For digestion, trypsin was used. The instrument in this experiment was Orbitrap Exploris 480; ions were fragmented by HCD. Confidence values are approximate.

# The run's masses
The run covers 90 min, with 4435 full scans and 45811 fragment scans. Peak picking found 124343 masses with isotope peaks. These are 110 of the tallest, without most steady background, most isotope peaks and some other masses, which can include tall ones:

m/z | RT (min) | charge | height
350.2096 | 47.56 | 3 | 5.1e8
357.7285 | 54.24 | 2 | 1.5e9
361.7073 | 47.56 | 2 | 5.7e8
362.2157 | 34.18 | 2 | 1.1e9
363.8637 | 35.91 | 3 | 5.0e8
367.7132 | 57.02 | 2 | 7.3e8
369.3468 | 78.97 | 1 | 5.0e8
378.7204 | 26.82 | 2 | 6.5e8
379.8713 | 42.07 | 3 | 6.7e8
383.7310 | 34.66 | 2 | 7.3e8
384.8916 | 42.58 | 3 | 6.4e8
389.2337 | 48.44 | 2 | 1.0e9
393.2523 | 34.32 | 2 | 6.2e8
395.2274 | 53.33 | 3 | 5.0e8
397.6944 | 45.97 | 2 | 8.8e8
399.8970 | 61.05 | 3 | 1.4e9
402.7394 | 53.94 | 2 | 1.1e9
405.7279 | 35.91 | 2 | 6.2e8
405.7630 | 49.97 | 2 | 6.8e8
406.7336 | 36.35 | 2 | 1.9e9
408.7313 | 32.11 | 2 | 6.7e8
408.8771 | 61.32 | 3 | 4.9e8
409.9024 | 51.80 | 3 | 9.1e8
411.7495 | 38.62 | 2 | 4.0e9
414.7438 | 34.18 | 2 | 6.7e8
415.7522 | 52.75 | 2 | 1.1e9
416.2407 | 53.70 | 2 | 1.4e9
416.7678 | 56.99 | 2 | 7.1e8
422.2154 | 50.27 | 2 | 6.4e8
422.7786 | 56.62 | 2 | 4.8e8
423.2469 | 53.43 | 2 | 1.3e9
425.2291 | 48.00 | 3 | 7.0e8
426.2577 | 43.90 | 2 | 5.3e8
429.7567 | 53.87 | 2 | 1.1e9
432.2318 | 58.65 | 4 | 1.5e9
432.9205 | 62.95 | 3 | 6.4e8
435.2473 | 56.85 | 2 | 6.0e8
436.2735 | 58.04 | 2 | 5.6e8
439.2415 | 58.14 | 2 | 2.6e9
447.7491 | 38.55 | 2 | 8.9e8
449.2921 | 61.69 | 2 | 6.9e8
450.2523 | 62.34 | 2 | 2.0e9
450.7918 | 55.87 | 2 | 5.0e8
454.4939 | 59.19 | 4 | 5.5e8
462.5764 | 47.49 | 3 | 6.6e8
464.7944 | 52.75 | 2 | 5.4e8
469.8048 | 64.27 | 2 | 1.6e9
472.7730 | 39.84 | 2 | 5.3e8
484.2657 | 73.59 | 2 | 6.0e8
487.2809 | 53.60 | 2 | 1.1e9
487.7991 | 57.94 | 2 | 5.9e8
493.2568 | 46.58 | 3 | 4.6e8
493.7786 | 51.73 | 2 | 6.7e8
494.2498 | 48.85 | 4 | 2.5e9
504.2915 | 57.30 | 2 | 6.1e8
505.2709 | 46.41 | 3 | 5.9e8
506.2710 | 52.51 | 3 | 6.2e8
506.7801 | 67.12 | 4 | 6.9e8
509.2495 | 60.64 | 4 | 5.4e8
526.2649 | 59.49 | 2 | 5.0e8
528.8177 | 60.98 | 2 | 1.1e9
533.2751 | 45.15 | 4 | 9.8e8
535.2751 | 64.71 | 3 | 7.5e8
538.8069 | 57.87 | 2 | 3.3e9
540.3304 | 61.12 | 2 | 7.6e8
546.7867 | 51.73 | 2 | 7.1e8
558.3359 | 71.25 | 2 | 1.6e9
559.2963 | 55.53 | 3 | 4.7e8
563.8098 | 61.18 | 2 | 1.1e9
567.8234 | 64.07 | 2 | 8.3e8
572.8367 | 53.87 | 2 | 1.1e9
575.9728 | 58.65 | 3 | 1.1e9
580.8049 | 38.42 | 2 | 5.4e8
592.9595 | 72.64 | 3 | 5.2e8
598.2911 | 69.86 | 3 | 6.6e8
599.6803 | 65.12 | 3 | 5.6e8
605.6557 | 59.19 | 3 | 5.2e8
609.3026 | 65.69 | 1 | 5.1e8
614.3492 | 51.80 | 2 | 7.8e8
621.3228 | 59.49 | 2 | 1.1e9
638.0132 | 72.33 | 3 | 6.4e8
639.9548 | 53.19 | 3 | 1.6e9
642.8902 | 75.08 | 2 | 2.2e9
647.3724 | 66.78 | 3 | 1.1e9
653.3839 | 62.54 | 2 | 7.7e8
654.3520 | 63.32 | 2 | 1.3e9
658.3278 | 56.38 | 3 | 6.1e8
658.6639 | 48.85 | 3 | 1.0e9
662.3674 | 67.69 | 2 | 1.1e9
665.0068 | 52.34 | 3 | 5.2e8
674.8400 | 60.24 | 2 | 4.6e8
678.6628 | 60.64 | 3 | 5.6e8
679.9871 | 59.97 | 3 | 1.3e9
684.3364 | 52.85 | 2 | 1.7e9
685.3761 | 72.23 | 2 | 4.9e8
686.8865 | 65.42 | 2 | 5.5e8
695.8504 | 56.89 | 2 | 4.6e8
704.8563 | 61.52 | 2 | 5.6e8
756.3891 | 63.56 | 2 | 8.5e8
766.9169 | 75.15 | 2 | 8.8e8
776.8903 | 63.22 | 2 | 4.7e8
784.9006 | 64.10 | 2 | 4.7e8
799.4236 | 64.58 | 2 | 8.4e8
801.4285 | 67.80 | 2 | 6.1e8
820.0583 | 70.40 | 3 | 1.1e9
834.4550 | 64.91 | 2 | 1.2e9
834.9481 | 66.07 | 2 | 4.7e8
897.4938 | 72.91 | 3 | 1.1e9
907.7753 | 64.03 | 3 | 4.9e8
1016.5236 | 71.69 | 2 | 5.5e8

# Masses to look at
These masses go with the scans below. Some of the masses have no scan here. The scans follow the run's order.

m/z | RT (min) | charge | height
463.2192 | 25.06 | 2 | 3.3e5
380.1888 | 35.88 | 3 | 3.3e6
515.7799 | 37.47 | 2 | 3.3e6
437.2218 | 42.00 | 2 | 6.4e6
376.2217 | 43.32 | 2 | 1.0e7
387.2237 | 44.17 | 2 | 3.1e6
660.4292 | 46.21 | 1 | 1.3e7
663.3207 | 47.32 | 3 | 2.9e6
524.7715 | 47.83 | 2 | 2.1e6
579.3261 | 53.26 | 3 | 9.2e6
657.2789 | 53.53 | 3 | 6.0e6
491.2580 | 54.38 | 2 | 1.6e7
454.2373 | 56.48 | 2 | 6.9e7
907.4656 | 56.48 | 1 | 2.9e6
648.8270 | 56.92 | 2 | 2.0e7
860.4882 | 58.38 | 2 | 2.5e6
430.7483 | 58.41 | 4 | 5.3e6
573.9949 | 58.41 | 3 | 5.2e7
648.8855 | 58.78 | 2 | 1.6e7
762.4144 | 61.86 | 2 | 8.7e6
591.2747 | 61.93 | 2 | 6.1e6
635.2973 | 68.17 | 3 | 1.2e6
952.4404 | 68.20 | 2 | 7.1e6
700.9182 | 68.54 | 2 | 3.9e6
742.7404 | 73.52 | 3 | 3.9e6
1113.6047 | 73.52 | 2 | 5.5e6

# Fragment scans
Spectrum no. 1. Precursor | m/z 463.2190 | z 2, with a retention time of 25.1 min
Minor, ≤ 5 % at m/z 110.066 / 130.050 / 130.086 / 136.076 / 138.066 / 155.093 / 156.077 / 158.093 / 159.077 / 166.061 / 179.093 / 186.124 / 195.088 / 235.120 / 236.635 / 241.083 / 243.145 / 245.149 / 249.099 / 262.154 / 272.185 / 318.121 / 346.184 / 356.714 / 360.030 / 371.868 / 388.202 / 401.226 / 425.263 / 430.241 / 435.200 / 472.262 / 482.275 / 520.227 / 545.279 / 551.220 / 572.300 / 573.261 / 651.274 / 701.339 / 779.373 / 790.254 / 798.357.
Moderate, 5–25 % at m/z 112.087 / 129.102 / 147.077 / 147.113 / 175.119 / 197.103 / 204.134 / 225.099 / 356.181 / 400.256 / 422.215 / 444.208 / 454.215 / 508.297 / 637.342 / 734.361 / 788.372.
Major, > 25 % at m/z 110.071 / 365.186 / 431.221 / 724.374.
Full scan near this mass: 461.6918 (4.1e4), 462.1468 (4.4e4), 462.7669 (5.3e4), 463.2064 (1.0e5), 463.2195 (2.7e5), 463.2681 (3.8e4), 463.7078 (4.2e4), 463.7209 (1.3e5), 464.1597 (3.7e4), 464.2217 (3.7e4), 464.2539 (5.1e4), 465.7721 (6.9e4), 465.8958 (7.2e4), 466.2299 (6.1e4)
Sequence: HSEM(+15.99)HIR
How sure: 0.99
Annotation: 110.071 [immonium H] | 112.087 [immonium R-NH3] | 158.093 [y1-NH3] | 175.119 [y1] | 197.103 [a2] | 225.099 [b2] | 425.263 [y3] | 431.221 [parent-CH4SO 2+] | 454.215 [parent-H2O 2+] | 508.297 [y4-CH4SO] | 572.300 [y4] | 637.342 [y5-CH4SO] | 701.339 [y5] | 724.374 [y6-CH4SO] | 788.372 [y6]

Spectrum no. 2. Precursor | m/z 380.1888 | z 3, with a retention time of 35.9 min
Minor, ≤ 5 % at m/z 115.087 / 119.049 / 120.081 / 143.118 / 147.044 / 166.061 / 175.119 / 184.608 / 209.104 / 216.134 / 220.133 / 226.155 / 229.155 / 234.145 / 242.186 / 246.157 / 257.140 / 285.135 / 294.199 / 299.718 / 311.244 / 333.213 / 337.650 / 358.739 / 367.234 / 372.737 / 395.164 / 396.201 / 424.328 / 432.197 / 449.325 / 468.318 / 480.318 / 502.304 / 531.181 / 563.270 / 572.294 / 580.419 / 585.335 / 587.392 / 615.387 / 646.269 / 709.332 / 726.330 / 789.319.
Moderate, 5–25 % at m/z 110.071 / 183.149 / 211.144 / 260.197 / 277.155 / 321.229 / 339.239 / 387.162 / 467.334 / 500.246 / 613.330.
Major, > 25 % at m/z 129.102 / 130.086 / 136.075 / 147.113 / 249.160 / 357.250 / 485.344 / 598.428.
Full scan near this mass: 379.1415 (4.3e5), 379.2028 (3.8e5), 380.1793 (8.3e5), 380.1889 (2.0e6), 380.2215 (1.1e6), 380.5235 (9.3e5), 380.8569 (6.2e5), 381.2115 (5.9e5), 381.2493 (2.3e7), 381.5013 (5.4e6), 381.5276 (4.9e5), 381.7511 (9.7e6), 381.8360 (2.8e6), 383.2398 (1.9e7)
Sequence: KFHYDDVSK
How sure: 0.99
Annotation: 110.071 [immonium H] | 120.081 [immonium F] | 129.102 [y1-H2O] | 130.086 [y1-NH3] | 136.075 [immonium Y] | 147.113 [y1] | 216.134 [y2-H2O] | 234.145 [y2] | 333.213 [y3] | 337.650 [b5-NH3 2+] | 395.164 [b6-NH3 2+] | 396.201 [b3-NH3] | 432.197 [y7 2+] | 531.181 [int HYDD] | 563.270 [y5] | 726.330 [y6] | 789.319 [b6-NH3]

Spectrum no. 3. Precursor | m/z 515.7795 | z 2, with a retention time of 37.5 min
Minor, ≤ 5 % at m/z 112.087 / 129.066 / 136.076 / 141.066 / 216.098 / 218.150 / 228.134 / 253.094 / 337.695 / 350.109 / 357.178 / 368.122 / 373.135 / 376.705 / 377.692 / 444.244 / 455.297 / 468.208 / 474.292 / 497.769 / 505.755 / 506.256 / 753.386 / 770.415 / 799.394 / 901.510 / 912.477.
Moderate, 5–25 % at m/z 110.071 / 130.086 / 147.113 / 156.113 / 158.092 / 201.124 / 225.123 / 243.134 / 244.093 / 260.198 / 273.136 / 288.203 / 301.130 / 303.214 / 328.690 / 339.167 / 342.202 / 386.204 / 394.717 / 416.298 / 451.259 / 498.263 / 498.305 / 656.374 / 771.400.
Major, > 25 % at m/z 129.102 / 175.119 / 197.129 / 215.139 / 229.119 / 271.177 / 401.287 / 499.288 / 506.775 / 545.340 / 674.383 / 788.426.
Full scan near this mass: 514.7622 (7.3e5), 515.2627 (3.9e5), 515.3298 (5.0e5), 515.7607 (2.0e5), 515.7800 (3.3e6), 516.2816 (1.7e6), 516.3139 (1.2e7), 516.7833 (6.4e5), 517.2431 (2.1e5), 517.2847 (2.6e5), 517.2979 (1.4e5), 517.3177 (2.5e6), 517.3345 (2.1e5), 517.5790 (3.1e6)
Sequence: ELNEELKR
How sure: 0.99
Annotation: 112.087 [immonium R-NH3] | 158.092 [y1-NH3] | 175.119 [y1] | 215.139 [a2] | 216.098 [int NE-CO] | 225.123 [b2-H2O] | 228.134 [int LN] | 243.134 [b2] | 244.093 [int NE] | 303.214 [y2] | 328.690 [y5-H2O 2+] | 337.695 [y5 2+] | 339.167 [b3-H2O] | 357.178 [b3] | 373.135 [int NEE] | 386.204 [y6-NH3 2+] | 394.717 [y6 2+] | 416.298 [y3] | 451.259 [y7 2+] | 468.208 [b4-H2O] | 506.775 [parent-H2O 2+] | 545.340 [y4] | 656.374 [y5-H2O] | 674.383 [y5] | 770.415 [y6-H2O] | 771.400 [y6-NH3] | 788.426 [y6] | 901.510 [y7]

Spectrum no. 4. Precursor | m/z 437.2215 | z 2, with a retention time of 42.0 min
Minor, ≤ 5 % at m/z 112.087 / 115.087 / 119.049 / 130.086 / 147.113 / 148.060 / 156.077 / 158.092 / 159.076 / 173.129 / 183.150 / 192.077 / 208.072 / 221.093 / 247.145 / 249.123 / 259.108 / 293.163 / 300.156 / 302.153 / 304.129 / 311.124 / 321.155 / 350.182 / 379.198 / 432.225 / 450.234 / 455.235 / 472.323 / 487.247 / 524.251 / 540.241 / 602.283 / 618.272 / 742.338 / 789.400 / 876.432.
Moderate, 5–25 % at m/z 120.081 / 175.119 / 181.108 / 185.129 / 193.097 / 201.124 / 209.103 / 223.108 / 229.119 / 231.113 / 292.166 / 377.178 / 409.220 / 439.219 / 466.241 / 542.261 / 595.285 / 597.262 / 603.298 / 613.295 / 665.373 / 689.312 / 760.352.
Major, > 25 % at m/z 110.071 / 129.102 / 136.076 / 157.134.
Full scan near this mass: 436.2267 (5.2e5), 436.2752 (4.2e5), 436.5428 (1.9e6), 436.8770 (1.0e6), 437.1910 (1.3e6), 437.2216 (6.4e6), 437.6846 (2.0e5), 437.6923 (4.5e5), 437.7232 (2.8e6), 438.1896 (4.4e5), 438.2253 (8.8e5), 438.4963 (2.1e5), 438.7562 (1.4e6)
Sequence: LASYKYE
How sure: 0.99
Annotation: 136.076 [immonium Y] | 148.060 [y1] | 157.134 [a2] | 185.129 [b2] | 311.124 [y2] | 379.198 [int SYK] | 439.219 [y3] | 450.234 [int ASYK] | 542.261 [int SYKY] | 602.283 [y4] | 689.312 [y5] | 742.338 [y6-H2O] | 760.352 [y6]
Apparently also in the isolation window: YGNPSSVHSFGR/3 at m/z 436.54, with 175.119 [y1] | 221.093 [b2] | 466.241 [y4] | 603.298 [y5] | 789.400 [y7] | 876.432 [y8]

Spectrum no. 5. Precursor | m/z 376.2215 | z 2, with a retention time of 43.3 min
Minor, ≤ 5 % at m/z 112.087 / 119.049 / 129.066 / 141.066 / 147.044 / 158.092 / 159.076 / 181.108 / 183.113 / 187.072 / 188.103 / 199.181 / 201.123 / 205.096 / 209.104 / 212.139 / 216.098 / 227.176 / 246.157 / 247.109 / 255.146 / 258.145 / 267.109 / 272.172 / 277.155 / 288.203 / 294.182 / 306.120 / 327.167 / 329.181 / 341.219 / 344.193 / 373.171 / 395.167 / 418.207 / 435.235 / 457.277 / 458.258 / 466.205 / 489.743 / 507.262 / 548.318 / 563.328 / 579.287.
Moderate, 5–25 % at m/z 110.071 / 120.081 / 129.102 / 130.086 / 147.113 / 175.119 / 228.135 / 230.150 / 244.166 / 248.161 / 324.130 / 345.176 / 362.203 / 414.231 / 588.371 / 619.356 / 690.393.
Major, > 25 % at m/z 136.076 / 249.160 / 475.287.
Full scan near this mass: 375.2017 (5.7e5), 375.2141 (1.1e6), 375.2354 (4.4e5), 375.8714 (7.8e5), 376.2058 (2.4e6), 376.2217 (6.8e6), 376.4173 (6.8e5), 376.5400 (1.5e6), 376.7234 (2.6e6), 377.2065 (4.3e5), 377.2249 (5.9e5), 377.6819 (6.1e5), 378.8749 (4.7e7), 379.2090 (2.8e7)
Sequence: no reliable match
A peptide near this m/z would explain some peaks: IGEHAAIYPR/3 at m/z 376.21, with 175.119 [y1] | 272.172 [y2] | 435.235 [y3] | 548.318 [y4] | 579.287 [b6] | 619.356 [y5] | 690.393 [y6]

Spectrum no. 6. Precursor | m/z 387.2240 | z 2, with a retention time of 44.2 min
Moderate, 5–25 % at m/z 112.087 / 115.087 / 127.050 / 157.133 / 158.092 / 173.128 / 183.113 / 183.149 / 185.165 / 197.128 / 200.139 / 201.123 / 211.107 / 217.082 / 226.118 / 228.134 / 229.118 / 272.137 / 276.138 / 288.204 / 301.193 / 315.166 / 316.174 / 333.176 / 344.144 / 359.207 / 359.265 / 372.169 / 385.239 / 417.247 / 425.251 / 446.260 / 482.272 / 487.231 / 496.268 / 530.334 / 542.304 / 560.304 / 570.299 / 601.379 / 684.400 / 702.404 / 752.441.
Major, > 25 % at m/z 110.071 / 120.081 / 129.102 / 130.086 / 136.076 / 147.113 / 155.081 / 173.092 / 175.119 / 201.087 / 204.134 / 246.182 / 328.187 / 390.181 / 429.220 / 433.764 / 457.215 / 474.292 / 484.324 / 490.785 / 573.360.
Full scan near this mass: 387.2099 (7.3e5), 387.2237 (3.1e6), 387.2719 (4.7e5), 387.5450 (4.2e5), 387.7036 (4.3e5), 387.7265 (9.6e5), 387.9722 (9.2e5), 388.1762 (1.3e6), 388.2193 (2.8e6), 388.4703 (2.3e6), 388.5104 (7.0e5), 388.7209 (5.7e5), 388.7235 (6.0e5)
Sequence: AEVDIVK
How sure: 0.99
Annotation: 129.102 [y1-H2O] | 130.086 [y1-NH3] | 147.113 [y1] | 173.092 [a2] | 201.087 [b2] | 246.182 [y2] | 328.187 [int VDI] | 344.144 [int EVD] | 359.265 [y3] | 474.292 [y4] | 573.360 [y5] | 702.404 [y6]

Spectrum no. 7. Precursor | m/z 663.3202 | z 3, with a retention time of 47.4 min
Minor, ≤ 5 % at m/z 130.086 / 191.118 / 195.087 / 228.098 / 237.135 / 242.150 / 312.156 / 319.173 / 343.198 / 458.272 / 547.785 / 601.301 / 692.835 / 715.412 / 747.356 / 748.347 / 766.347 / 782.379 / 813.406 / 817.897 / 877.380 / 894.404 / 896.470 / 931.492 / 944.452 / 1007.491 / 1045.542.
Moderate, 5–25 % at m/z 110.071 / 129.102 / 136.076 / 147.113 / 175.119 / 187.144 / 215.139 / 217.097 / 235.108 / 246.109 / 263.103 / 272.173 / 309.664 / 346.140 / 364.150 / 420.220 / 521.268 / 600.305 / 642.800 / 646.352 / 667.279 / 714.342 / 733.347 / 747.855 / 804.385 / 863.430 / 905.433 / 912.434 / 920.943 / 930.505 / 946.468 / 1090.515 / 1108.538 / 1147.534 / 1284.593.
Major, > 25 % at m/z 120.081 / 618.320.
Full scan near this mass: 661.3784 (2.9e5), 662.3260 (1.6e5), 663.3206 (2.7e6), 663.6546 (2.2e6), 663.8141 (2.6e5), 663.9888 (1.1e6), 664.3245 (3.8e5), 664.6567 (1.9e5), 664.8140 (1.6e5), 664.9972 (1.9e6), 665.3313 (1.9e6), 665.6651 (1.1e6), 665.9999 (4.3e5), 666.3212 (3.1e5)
Sequence: FDTLQVHGGQTADPTTGSR
How sure: 0.99
Annotation: 110.071 [immonium H] | 120.081 [immonium F] | 175.119 [y1] | 187.144 [int TL-CO] | 195.087 [int HG] | 215.139 [int TL] | 228.098 [int TGS-H2O] | 235.108 [a2] | 237.135 [int VH] | 242.150 [int LQ] | 246.109 [int TGS] | 263.103 [b2] | 309.664 [y6 2+] | 319.173 [y3] | 343.198 [int TLQ] | 346.140 [b3-H2O] | 364.150 [b3] | 420.220 [y4] | 521.268 [y5] | 600.305 [y6-H2O] | 618.320 [y6] | 642.800 [y13 2+] | 733.347 [y7] | 747.356 [y15-H2O 2+] | 747.855 [y15-NH3 2+] | 804.385 [y8] | 863.430 [y17 2+] | 905.433 [y9] | 912.434 [y18-NH3 2+] | 920.943 [y18 2+] | 1090.515 [y11] | 1147.534 [y12] | 1284.593 [y13]

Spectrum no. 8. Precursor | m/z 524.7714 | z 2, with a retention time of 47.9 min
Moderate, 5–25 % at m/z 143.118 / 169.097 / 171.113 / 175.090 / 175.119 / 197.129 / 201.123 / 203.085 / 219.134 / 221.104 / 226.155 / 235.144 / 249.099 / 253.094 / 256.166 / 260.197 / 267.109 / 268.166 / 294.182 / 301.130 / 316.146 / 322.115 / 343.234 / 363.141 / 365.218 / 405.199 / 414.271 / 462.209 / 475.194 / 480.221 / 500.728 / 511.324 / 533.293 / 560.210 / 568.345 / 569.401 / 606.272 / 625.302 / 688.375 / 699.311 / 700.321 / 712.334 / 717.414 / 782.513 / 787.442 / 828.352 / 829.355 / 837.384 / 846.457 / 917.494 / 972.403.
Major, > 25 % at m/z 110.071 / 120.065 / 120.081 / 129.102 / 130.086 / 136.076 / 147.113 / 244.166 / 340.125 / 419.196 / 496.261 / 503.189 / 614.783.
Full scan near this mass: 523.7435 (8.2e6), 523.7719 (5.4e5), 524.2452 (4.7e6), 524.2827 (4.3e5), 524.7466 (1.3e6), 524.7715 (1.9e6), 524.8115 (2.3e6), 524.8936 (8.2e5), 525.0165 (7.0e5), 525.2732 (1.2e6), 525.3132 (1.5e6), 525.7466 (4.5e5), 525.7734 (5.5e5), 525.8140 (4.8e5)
Sequence: MAEAISEGIK
How sure: 0.90
Annotation: 129.102 [y1-H2O] | 130.086 [y1-NH3] | 147.113 [y1] | 175.090 [a2] | 203.085 [b2] | 260.197 [y2] | 533.293 [y5] | 717.414 [y7] | 846.457 [y8] | 917.494 [y9]

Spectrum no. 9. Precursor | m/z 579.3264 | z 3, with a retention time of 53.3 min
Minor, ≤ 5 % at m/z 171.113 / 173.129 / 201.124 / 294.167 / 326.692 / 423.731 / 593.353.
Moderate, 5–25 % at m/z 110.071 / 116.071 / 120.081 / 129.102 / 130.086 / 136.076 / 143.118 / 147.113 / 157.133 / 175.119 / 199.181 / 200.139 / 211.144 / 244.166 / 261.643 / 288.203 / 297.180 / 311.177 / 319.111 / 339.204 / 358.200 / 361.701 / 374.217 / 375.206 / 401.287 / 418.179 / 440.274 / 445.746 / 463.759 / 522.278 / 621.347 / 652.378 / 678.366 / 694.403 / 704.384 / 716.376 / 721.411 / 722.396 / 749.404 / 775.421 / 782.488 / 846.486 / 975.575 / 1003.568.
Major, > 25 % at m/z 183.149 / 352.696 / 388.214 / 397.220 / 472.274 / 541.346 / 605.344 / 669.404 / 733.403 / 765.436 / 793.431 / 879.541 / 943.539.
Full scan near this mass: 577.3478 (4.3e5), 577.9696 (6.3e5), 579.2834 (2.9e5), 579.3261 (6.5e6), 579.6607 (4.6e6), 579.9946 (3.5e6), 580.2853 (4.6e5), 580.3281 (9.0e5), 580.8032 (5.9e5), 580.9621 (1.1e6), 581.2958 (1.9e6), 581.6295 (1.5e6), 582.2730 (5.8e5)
Sequence: HRVEVTAPLQGM(+15.99)ILR
How sure: 0.99
Annotation: 110.071 [immonium H] | 173.129 [int VT-CO] | 175.119 [y1] | 183.149 [int PL-CO] | 201.124 [int VT] | 211.144 [int PL] | 261.643 [b4 2+] | 288.203 [y2] | 294.167 [b2] | 311.177 [b5 2+] | 339.204 [int PLQ] | 352.696 [b6-H2O 2+] | 361.701 [b6 2+] | 388.214 [b7-H2O 2+] | 397.220 [b7 2+] | 401.287 [y3] | 440.274 [y8-CH4SO 2+] | 445.746 [b8 2+] | 463.759 [y8-NH3 2+] | 472.274 [y8 2+] | 522.278 [b4] | 541.346 [y5-CH4SO] | 593.353 [a5] | 605.344 [y5] | 621.347 [b5] | 669.404 [y6-CH4SO] | 694.403 [a6] | 704.384 [b6-H2O] | 716.376 [y6-NH3] | 722.396 [b6] | 733.403 [y6] | 765.436 [a7] | 775.421 [b7-H2O] | 782.488 [y7-CH4SO] | 793.431 [b7] | 846.486 [y7] | 879.541 [y8-CH4SO] | 943.539 [y8] | 975.575 [a9] | 1003.568 [b9]

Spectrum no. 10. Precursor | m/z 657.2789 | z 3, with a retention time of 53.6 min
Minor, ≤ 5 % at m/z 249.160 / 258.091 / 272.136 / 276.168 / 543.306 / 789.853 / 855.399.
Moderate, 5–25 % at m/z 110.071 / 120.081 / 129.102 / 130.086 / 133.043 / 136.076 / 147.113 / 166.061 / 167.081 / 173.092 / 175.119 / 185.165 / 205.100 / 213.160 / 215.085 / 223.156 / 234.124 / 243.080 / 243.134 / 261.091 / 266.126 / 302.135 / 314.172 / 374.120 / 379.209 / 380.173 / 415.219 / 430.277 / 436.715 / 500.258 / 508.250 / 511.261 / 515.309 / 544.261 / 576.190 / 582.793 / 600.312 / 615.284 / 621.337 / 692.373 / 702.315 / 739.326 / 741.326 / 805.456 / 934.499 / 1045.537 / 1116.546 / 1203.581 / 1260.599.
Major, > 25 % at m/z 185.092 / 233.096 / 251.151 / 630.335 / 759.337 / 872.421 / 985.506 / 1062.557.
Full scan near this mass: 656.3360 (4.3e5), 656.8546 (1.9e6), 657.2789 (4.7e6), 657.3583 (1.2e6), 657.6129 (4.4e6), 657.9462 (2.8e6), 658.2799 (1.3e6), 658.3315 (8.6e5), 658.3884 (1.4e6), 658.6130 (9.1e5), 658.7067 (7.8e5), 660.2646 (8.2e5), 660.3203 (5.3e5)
Sequence: EMMTGC(+57.02)GSMILGSDSHTR
How sure: 0.99
Annotation: 110.071 [immonium H] | 133.043 [immonium C(cam)] | 175.119 [y1] | 233.096 [a2] | 243.080 [b2-H2O] | 261.091 [b2] | 276.168 [y2] | 374.120 [b3-H2O] | 380.173 [y7 2+] | 436.715 [y8 2+] | 500.258 [y4] | 615.284 [y5] | 702.315 [y6] | 739.326 [y14 2+] | 741.326 [y7-H2O] | 759.337 [y7] | 789.853 [y15 2+] | 855.399 [y8-NH3] | 872.421 [y8] | 985.506 [y9] | 1116.546 [y10] | 1203.581 [y11] | 1260.599 [y12]

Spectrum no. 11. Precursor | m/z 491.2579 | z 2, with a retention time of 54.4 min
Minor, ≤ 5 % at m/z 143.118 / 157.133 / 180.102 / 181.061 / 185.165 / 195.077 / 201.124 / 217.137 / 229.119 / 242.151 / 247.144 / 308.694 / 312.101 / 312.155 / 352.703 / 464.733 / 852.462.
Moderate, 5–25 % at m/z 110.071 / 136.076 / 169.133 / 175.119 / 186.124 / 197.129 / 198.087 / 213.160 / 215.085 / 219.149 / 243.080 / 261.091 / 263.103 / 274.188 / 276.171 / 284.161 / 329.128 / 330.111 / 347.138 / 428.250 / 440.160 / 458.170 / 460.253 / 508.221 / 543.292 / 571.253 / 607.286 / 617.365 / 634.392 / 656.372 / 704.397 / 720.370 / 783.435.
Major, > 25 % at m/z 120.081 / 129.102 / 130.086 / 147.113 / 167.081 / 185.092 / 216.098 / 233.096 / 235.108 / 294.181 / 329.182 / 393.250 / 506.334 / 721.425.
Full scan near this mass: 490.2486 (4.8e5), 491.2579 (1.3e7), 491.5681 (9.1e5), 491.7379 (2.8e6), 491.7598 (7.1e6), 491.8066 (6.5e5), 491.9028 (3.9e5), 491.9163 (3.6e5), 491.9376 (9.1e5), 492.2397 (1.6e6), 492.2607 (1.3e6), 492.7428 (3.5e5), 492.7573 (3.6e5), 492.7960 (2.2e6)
Sequence: EMSQIVFK
How sure: 0.99
Annotation: 120.081 [immonium F] | 129.102 [y1-H2O] | 130.086 [y1-NH3] | 147.113 [y1] | 185.165 [int IV-CO] | 198.087 [int SQ-H2O] | 213.160 [int IV] | 216.098 [int SQ] | 219.149 [int VF-CO] | 233.096 [a2] | 242.151 [int QI] | 243.080 [b2-H2O] | 247.144 [int VF] | 261.091 [b2] | 276.171 [y2-H2O] | 294.181 [y2] | 329.128 [int MSQ-H2O] | 329.182 [int SQI] | 330.111 [b3-H2O] | 347.138 [int MSQ] | 352.703 [y6-NH3 2+] | 393.250 [y3] | 428.250 [int SQIV] | 458.170 [b4-H2O] | 506.334 [y4] | 571.253 [b5-H2O] | 617.365 [y5-NH3] | 634.392 [y5] | 704.397 [y6-NH3] | 721.425 [y6] | 852.462 [y7]

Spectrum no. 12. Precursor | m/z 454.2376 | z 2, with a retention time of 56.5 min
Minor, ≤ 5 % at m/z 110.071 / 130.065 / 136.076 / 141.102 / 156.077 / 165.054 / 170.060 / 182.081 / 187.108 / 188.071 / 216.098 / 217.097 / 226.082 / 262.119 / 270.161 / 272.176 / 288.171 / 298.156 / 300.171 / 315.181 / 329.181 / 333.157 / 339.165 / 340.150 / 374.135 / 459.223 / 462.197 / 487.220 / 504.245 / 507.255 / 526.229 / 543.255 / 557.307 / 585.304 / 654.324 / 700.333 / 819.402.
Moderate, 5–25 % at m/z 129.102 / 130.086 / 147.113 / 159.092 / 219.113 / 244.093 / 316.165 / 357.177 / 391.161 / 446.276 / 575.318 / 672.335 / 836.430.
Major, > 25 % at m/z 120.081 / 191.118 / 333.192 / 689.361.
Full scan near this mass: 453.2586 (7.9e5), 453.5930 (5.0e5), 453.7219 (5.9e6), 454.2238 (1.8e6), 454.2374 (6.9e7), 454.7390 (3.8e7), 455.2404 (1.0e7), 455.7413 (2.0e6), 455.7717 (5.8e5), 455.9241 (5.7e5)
Sequence: AFNEIWK
How sure: 0.99
Annotation: 120.081 [immonium F] | 129.102 [y1-H2O] | 130.086 [y1-NH3] | 147.113 [y1] | 159.092 [immonium W] | 191.118 [a2] | 216.098 [int NE-CO] | 219.113 [b2] | 226.082 [int NE-H2O] | 244.093 [int NE] | 262.119 [int FN] | 272.176 [int IW-CO] | 300.171 [int IW] | 315.181 [y2-H2O] | 316.165 [y2-NH3] | 333.157 [b3] | 333.192 [y2] | 339.165 [int NEI-H2O] | 357.177 [int NEI] | 391.161 [int FNE] | 446.276 [y3] | 462.197 [b4] | 504.245 [int FNEI] | 543.255 [int NEIW] | 557.307 [y4-H2O] | 575.318 [y4] | 672.335 [y5-NH3] | 689.361 [y5] | 819.402 [y6-NH3] | 836.430 [y6]

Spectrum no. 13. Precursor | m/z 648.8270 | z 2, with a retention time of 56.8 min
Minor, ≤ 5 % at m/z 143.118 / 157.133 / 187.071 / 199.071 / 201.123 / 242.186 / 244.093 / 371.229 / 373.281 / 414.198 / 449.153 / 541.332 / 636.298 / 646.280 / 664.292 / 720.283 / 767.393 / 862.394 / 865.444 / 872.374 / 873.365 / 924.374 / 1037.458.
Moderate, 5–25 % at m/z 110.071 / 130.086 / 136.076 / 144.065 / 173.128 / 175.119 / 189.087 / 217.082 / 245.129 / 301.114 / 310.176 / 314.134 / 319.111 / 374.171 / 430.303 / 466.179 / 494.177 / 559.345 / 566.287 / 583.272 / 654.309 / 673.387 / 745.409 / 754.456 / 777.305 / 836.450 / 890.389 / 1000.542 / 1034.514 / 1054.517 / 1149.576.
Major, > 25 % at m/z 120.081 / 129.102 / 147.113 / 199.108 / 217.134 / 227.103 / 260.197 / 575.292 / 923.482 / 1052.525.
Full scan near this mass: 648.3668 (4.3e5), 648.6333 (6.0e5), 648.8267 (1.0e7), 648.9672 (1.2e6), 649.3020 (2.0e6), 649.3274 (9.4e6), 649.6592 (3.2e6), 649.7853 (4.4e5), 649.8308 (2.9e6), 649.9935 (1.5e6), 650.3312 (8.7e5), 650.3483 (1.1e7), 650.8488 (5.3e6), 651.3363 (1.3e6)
Sequence: FPESYNEGLLK
How sure: 0.99
Annotation: 120.081 [immonium F] | 129.102 [y1-H2O] | 130.086 [y1-NH3] | 136.076 [immonium Y] | 147.113 [y1] | 187.071 [int EG] | 189.087 [int ES-CO] | 199.071 [int ES-H2O] | 199.108 [int PE-CO] | 217.082 [int ES] | 217.134 [a2] | 227.103 [int PE] | 242.186 [y2-H2O] | 244.093 [int NE] | 245.129 [b2] | 260.197 [y2] | 301.114 [int NEG] | 314.134 [int PES] | 373.281 [y3] | 374.171 [b3] | 414.198 [int NEGL] | 430.303 [y4] | 541.332 [y5-H2O] | 559.345 [y5] | 566.287 [y10-H2O 2+] | 575.292 [y10 2+] | 673.387 [y6] | 720.283 [int PESYNE] | 836.450 [y7] | 923.482 [y8] | 924.374 [b8] | 1034.514 [y9-H2O] | 1037.458 [b9] | 1052.525 [y9] | 1149.576 [y10]

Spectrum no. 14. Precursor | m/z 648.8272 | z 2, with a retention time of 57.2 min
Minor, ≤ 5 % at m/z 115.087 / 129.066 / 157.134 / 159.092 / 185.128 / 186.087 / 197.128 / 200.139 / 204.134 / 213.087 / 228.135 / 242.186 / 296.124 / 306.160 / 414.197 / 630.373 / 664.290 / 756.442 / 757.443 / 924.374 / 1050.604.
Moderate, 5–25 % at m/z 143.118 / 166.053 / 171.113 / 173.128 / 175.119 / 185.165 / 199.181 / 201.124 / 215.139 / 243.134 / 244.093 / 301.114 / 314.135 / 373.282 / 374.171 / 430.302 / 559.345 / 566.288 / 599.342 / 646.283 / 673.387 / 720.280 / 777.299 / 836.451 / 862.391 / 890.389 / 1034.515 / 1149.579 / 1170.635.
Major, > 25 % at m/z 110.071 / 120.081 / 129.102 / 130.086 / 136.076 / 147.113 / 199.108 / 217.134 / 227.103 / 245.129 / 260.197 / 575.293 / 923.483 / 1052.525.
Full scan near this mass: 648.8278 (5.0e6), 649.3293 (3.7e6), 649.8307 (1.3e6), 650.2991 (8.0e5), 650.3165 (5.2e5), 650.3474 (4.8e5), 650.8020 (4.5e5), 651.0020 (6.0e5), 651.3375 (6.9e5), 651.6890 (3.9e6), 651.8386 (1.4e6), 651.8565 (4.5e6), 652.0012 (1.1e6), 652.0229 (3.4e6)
Same precursor as scan 13 and at about the same time. The peaks in common include scan 13's y4, y5, y6, y7, y8, y9, y10 and y10 2+.
Sequence: FPESYNEGLLK
How sure: 0.99
Annotation: 120.081 [immonium F] | 129.102 [y1-H2O] | 130.086 [y1-NH3] | 136.076 [immonium Y] | 143.118 [int GL-CO] | 147.113 [y1] | 171.113 [int GL] | 199.108 [int PE-CO] | 217.134 [a2] | 227.103 [int PE] | 242.186 [y2-H2O] | 244.093 [int NE] | 245.129 [b2] | 260.197 [y2] | 296.124 [int PES-H2O] | 301.114 [int NEG] | 314.135 [int PES] | 373.282 [y3] | 374.171 [b3] | 414.197 [int NEGL] | 430.302 [y4] | 559.345 [y5] | 566.288 [y10-H2O 2+] | 575.293 [y10 2+] | 673.387 [y6] | 720.280 [int PESYNE] | 836.451 [y7] | 923.483 [y8] | 924.374 [b8] | 1034.515 [y9-H2O] | 1052.525 [y9] | 1149.579 [y10]

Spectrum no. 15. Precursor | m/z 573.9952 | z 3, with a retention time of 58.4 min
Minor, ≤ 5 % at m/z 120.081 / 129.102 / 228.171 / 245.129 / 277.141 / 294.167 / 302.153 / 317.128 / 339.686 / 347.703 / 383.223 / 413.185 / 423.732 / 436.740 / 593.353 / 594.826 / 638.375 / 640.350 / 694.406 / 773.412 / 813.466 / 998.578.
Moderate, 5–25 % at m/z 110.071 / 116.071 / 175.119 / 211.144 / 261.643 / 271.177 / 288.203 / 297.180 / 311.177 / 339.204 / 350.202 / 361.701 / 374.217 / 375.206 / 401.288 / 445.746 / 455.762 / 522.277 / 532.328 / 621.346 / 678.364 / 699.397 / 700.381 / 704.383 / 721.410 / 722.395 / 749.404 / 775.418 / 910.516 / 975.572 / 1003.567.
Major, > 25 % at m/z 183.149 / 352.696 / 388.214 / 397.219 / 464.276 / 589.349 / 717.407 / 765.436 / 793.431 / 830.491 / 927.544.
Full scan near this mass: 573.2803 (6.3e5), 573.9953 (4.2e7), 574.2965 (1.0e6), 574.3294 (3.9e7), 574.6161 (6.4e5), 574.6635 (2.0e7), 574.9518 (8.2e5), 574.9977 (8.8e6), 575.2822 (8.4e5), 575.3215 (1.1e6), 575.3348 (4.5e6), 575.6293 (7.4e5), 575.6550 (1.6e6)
Relative to scan 9, this peptide measures about 15.99 Da lighter. The peaks in common include scan 9's b6 2+, b7, b7 2+, b8 2+, b9, y1, y2 and y3. Shifted by that mass, divided by the ion's charge: that scan's y5 to 589.349, y6 to 717.407, y7 to 830.491, y8 to 927.544, y8 2+ to 464.276.
Sequence: HRVEVTAPLQGMILR
How sure: 0.99
Annotation: 110.071 [immonium H] | 175.119 [y1] | 183.149 [int PL-CO] | 211.144 [int PL] | 245.129 [int MI] | 261.643 [b4 2+] | 271.177 [y2-NH3] | 277.141 [b2-NH3] | 288.203 [y2] | 294.167 [b2] | 302.153 [int GMI] | 311.177 [b5 2+] | 317.128 [int QGM] | 339.204 [int PLQ] | 352.696 [b6-H2O 2+] | 361.701 [b6 2+] | 388.214 [b7-H2O 2+] | 397.219 [b7 2+] | 401.288 [y3] | 436.740 [b8-H2O 2+] | 445.746 [b8 2+] | 455.762 [y8-NH3 2+] | 464.276 [y8 2+] | 522.277 [b4] | 532.328 [y4] | 589.349 [y5] | 593.353 [a5] | 594.826 [b11 2+] | 621.346 [b5] | 640.350 [int PLQGMI] | 700.381 [y6-NH3] | 704.383 [b6-H2O] | 717.407 [y6] | 722.395 [b6] | 765.436 [a7] | 775.418 [b7-H2O] | 793.431 [b7] | 813.466 [y7-NH3] | 830.491 [y7] | 910.516 [y8-NH3] | 927.544 [y8] | 975.572 [a9] | 998.578 [y9] | 1003.567 [b9]

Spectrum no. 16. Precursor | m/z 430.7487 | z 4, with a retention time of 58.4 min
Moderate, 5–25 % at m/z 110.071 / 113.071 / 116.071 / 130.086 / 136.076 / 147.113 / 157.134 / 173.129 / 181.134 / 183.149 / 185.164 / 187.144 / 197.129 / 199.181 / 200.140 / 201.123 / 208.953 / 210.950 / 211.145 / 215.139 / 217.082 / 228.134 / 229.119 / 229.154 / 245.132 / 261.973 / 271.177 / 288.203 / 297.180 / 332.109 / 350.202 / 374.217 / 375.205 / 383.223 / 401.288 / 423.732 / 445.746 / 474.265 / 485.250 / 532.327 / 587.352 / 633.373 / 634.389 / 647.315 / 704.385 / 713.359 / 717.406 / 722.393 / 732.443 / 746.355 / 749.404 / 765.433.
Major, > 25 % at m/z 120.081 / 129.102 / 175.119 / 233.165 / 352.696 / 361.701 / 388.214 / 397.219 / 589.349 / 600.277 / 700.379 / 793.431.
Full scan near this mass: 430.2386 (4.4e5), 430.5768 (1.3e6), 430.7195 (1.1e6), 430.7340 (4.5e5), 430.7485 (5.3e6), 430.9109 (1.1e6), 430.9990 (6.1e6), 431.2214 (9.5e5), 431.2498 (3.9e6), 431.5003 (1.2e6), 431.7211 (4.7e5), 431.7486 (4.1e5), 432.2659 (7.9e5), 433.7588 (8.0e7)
Same neutral mass as scan 15, in a different charge state and at about the same time. Shared peaks include that scan's b7 2+, b8 2+, y1, y2, y3, y4, y5 and y6.
Sequence: HRVEVTAPLQGMILR
How sure: 0.99
Annotation: 110.071 [immonium H] | 173.129 [int VT-CO] | 175.119 [y1] | 183.149 [int PL-CO] | 201.123 [int VT] | 211.145 [int PL] | 229.119 [int VE] | 245.132 [int MI] | 271.177 [y2-NH3] | 288.203 [y2] | 352.696 [b6-H2O 2+] | 361.701 [b6 2+] | 388.214 [b7-H2O 2+] | 397.219 [b7 2+] | 401.288 [y3] | 445.746 [b8 2+] | 532.327 [y4] | 589.349 [y5] | 700.379 [y6-NH3] | 704.385 [b6-H2O] | 717.406 [y6] | 722.393 [b6] | 765.433 [a7] | 793.431 [b7]

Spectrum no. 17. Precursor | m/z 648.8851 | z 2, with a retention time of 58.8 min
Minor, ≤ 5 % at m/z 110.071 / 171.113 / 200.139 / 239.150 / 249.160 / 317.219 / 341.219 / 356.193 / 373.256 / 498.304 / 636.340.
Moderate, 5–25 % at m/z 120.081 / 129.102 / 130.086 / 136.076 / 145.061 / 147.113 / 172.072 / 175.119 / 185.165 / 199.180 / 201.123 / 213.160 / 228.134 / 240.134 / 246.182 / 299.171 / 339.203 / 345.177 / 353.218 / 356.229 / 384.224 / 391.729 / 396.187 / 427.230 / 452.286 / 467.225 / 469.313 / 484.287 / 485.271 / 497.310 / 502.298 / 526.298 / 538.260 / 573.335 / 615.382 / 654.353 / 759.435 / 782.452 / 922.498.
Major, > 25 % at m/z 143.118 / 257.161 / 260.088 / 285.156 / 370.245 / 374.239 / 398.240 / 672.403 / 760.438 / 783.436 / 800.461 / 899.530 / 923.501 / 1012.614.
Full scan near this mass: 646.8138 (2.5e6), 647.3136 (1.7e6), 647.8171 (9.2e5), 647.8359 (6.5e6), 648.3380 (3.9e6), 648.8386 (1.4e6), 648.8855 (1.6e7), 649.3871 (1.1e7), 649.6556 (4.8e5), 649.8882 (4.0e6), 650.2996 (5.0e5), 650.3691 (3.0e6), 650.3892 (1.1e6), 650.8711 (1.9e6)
Sequence: GGGIIVQGLQGAVK
How sure: 0.99
Annotation: 129.102 [y1-H2O] | 130.086 [y1-NH3] | 143.118 [int GI-CO] | 147.113 [y1] | 171.113 [int GI] | 172.072 [b3] | 185.165 [int IV-CO] | 200.139 [int VQ-CO] | 213.160 [int IV] | 228.134 [int VQ] | 246.182 [y2] | 257.161 [a4] | 285.156 [b4] | 299.171 [int QGL] | 317.219 [y3] | 341.219 [int IVQ] | 356.193 [int GLQG] | 356.229 [y4-H2O] | 370.245 [a5] | 374.239 [y4] | 398.240 [b5] | 427.230 [int QGLQ] | 469.313 [a6] | 485.271 [y5-NH3] | 497.310 [b6] | 502.298 [y5] | 615.382 [y6] | 672.403 [y7] | 783.436 [y8-NH3] | 800.461 [y8] | 899.530 [y9] | 1012.614 [y10]
Apparently also in the isolation window: SGDIYSVAEVVR/2 at m/z 647.84, with 145.061 [b2] | 175.119 [y1] | 260.088 [b3] | 373.256 [y3] | 573.335 [y5] | 759.435 [y7] | 922.498 [y8]

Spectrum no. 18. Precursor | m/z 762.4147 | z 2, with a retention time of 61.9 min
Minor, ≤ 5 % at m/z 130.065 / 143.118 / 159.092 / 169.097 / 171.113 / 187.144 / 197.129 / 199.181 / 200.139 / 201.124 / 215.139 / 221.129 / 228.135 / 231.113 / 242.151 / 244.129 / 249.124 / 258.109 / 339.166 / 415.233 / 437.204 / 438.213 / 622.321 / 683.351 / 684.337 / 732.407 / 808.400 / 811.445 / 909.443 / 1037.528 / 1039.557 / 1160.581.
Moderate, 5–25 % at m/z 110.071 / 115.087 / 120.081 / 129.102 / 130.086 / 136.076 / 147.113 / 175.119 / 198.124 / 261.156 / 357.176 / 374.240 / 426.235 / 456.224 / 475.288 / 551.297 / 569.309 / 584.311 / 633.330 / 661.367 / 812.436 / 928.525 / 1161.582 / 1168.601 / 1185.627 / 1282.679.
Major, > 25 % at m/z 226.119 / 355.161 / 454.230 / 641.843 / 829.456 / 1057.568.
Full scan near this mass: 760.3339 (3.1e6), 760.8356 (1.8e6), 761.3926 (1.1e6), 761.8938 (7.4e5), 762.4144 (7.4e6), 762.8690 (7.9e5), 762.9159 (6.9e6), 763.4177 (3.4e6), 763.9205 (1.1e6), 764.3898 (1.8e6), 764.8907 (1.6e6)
Sequence: AGIPQEVPAWTLNK
How sure: 0.99
Annotation: 129.102 [y1-H2O] | 130.086 [y1-NH3] | 143.118 [int GI-CO] | 147.113 [y1] | 159.092 [immonium W] | 169.097 [int PA] | 171.113 [int GI] | 187.144 [int TL-CO] | 197.129 [int VP] | 198.124 [int PQ-CO] | 200.139 [int LN-CO] | 215.139 [int TL] | 226.119 [int PQ] | 228.135 [int LN] | 242.151 [b3] | 244.129 [y2-NH3] | 258.109 [int QE] | 261.156 [y2] | 339.166 [int QEV-H2O] | 355.161 [int PQE] | 357.176 [int QEV] | 374.240 [y3] | 415.233 [y7 2+] | 454.230 [int PQEV] | 456.224 [int PAWT] | 475.288 [y4] | 569.309 [int PAWTL] | 584.311 [y10-H2O 2+] | 622.321 [int PQEVPA] | 633.330 [y11-NH3 2+] | 641.843 [y11 2+] | 661.367 [y5] | 683.351 [int PAWTLN] | 732.407 [y6] | 811.445 [y7-H2O] | 812.436 [y7-NH3] | 829.456 [y7] | 928.525 [y8] | 1039.557 [y9-H2O] | 1057.568 [y9] | 1168.601 [y10-NH3] | 1185.627 [y10] | 1282.679 [y11]

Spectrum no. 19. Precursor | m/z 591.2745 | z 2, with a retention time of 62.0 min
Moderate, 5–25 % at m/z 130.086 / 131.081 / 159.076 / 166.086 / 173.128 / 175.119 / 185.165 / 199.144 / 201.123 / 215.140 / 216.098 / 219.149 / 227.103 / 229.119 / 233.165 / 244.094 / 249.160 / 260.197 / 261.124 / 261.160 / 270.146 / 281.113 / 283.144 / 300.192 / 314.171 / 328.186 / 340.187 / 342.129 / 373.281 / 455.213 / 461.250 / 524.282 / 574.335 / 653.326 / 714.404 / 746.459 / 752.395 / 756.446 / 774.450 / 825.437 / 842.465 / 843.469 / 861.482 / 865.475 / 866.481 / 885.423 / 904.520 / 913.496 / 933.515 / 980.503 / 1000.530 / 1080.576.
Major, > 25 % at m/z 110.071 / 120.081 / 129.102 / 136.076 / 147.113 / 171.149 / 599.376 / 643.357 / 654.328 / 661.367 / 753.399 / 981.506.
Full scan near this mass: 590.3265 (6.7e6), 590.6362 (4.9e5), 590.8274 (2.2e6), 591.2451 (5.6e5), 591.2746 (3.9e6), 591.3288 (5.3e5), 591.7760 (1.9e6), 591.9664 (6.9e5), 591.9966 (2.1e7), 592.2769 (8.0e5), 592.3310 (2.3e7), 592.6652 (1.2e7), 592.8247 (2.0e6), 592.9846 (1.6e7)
Sequence: TGGAGVHSFAMF
How sure: 0.40
Annotation: 110.071 [immonium H] | 120.081 [immonium F] | 131.081 [a2] | 159.076 [b2] | 166.086 [y1] | 216.098 [b3] | 885.423 [b10]

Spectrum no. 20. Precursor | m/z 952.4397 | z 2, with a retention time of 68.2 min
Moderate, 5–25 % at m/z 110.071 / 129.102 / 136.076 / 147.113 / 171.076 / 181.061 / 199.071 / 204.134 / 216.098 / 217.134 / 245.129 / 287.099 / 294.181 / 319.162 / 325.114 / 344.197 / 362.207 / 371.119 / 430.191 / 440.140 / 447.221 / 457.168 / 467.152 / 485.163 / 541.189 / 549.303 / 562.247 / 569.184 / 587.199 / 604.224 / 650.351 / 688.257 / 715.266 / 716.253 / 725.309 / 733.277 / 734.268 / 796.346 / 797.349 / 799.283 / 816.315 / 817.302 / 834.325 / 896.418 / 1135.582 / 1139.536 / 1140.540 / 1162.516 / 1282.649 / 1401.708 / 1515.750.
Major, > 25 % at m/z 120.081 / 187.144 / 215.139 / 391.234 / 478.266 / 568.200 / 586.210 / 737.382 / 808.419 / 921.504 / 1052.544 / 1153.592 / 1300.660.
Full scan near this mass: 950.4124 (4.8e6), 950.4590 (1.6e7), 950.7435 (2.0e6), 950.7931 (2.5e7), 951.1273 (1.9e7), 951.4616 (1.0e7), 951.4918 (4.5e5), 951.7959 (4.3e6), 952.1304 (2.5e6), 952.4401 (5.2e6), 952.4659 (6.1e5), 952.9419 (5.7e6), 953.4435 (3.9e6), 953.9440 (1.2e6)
Sequence: ESGDNTFTMIASTASPFK
How sure: 0.99
Annotation: 120.081 [immonium F] | 129.102 [y1-H2O] | 147.113 [y1] | 199.071 [b2-H2O] | 216.098 [int NT] | 217.134 [int PF-CO] | 245.129 [int PF] | 287.099 [int GDN] | 294.181 [y2] | 371.119 [b4-H2O] | 391.234 [y3] | 478.266 [y4] | 485.163 [b5-H2O] | 549.303 [y5] | 586.210 [b6-H2O] | 587.199 [b6-NH3] | 604.224 [b6] | 650.351 [y6] | 733.277 [b7-H2O] | 734.268 [b7-NH3] | 737.382 [y7] | 808.419 [y8] | 834.325 [b8-H2O] | 921.504 [y9] | 1052.544 [y10] | 1135.582 [y11-H2O] | 1153.592 [y11] | 1282.649 [y12-H2O] | 1300.660 [y12] | 1401.708 [y13] | 1515.750 [y14]

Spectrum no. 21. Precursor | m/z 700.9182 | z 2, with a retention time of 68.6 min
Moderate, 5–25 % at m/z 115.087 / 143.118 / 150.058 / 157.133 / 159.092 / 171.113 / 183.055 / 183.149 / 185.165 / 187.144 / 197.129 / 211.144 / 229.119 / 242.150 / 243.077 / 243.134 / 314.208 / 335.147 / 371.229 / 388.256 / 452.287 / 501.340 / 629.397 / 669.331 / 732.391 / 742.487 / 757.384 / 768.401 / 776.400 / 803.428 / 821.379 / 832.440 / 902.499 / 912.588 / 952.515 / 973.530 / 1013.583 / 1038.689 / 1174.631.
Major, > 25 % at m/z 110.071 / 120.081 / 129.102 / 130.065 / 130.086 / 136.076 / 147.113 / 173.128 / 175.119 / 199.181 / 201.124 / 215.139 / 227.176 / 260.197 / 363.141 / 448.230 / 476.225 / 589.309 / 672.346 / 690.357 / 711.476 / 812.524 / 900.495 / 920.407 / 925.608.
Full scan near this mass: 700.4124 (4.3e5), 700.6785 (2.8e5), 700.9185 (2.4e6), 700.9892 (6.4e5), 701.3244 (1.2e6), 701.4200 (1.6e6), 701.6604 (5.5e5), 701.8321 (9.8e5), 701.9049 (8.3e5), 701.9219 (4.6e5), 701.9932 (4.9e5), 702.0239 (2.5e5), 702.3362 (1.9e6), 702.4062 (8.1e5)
Sequence: no reliable match

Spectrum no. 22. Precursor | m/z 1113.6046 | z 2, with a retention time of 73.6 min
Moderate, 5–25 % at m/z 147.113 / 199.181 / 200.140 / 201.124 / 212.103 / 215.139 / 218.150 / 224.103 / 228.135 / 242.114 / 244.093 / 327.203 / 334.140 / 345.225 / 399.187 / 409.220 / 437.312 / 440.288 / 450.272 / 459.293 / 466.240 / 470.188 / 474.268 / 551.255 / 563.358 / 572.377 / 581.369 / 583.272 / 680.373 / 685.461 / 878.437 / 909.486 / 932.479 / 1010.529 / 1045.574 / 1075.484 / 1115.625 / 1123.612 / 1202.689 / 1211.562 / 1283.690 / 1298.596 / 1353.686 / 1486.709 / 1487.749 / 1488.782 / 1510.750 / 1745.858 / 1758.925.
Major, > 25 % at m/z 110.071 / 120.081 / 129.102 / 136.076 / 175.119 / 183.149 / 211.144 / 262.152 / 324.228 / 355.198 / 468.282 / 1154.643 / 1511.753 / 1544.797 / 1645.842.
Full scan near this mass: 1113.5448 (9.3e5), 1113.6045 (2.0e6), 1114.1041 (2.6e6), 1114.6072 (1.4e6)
Sequence: GSPLLITGGFEPQEDIIQLAK
How sure: 0.99
Annotation: 120.081 [immonium F] | 129.102 [y1-H2O] | 147.113 [y1] | 183.149 [int PL-CO] | 200.140 [y2-H2O] | 201.124 [y2-NH3] | 211.144 [int PL] | 215.139 [int IT] | 218.150 [y2] | 224.103 [b3-H2O] | 242.114 [b3] | 324.228 [int PLL] | 327.203 [a4] | 334.140 [int GFE] | 355.198 [b4] | 437.312 [int PLLI] | 440.288 [a5] | 450.272 [b5-H2O] | 459.293 [y4] | 468.282 [b5] | 470.188 [int PQED] | 563.358 [b6-H2O] | 572.377 [y5] | 581.369 [b6] | 583.272 [int PQEDI] | 685.461 [y6] | 1154.643 [y10] | 1283.690 [y11] | 1544.797 [y14] | 1645.842 [y15] | 1758.925 [y16]

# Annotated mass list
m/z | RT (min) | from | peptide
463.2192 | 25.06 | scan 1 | HSEM(+15.99)HIR
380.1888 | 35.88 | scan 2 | KFHYDDVSK
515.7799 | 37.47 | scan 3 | ELNEELKR
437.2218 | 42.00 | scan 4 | LASYKYE
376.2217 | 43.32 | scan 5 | unlabelled
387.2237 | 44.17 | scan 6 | AEVDIVK
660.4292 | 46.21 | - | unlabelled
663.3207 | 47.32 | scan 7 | FDTLQVHGGQTADPTTGSR
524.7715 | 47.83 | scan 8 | MAEAISEGIK
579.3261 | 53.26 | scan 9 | HRVEVTAPLQGM(+15.99)ILR
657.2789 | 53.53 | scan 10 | EMMTGC(+57.02)GSMILGSDSHTR
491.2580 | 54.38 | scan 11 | EMSQIVFK
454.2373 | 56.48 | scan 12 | AFNEIWK
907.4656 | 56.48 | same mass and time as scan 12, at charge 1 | AFNEIWK
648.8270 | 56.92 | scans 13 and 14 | FPESYNEGLLK
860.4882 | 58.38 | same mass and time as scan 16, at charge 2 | HRVEVTAPLQGMILR
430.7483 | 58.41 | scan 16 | HRVEVTAPLQGMILR
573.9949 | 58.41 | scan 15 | HRVEVTAPLQGMILR
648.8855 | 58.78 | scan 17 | GGGIIVQGLQGAVK
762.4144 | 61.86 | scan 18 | AGIPQEVPAWTLNK
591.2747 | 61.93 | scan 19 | TGGAGVHSFAMF (only a guess)
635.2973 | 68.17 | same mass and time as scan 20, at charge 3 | ESGDNTFTMIASTASPFK
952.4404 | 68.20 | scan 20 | ESGDNTFTMIASTASPFK
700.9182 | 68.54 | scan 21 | unlabelled
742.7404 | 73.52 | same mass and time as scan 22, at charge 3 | GSPLLITGGFEPQEDIIQLAK
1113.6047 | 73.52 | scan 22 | GSPLLITGGFEPQEDIIQLAK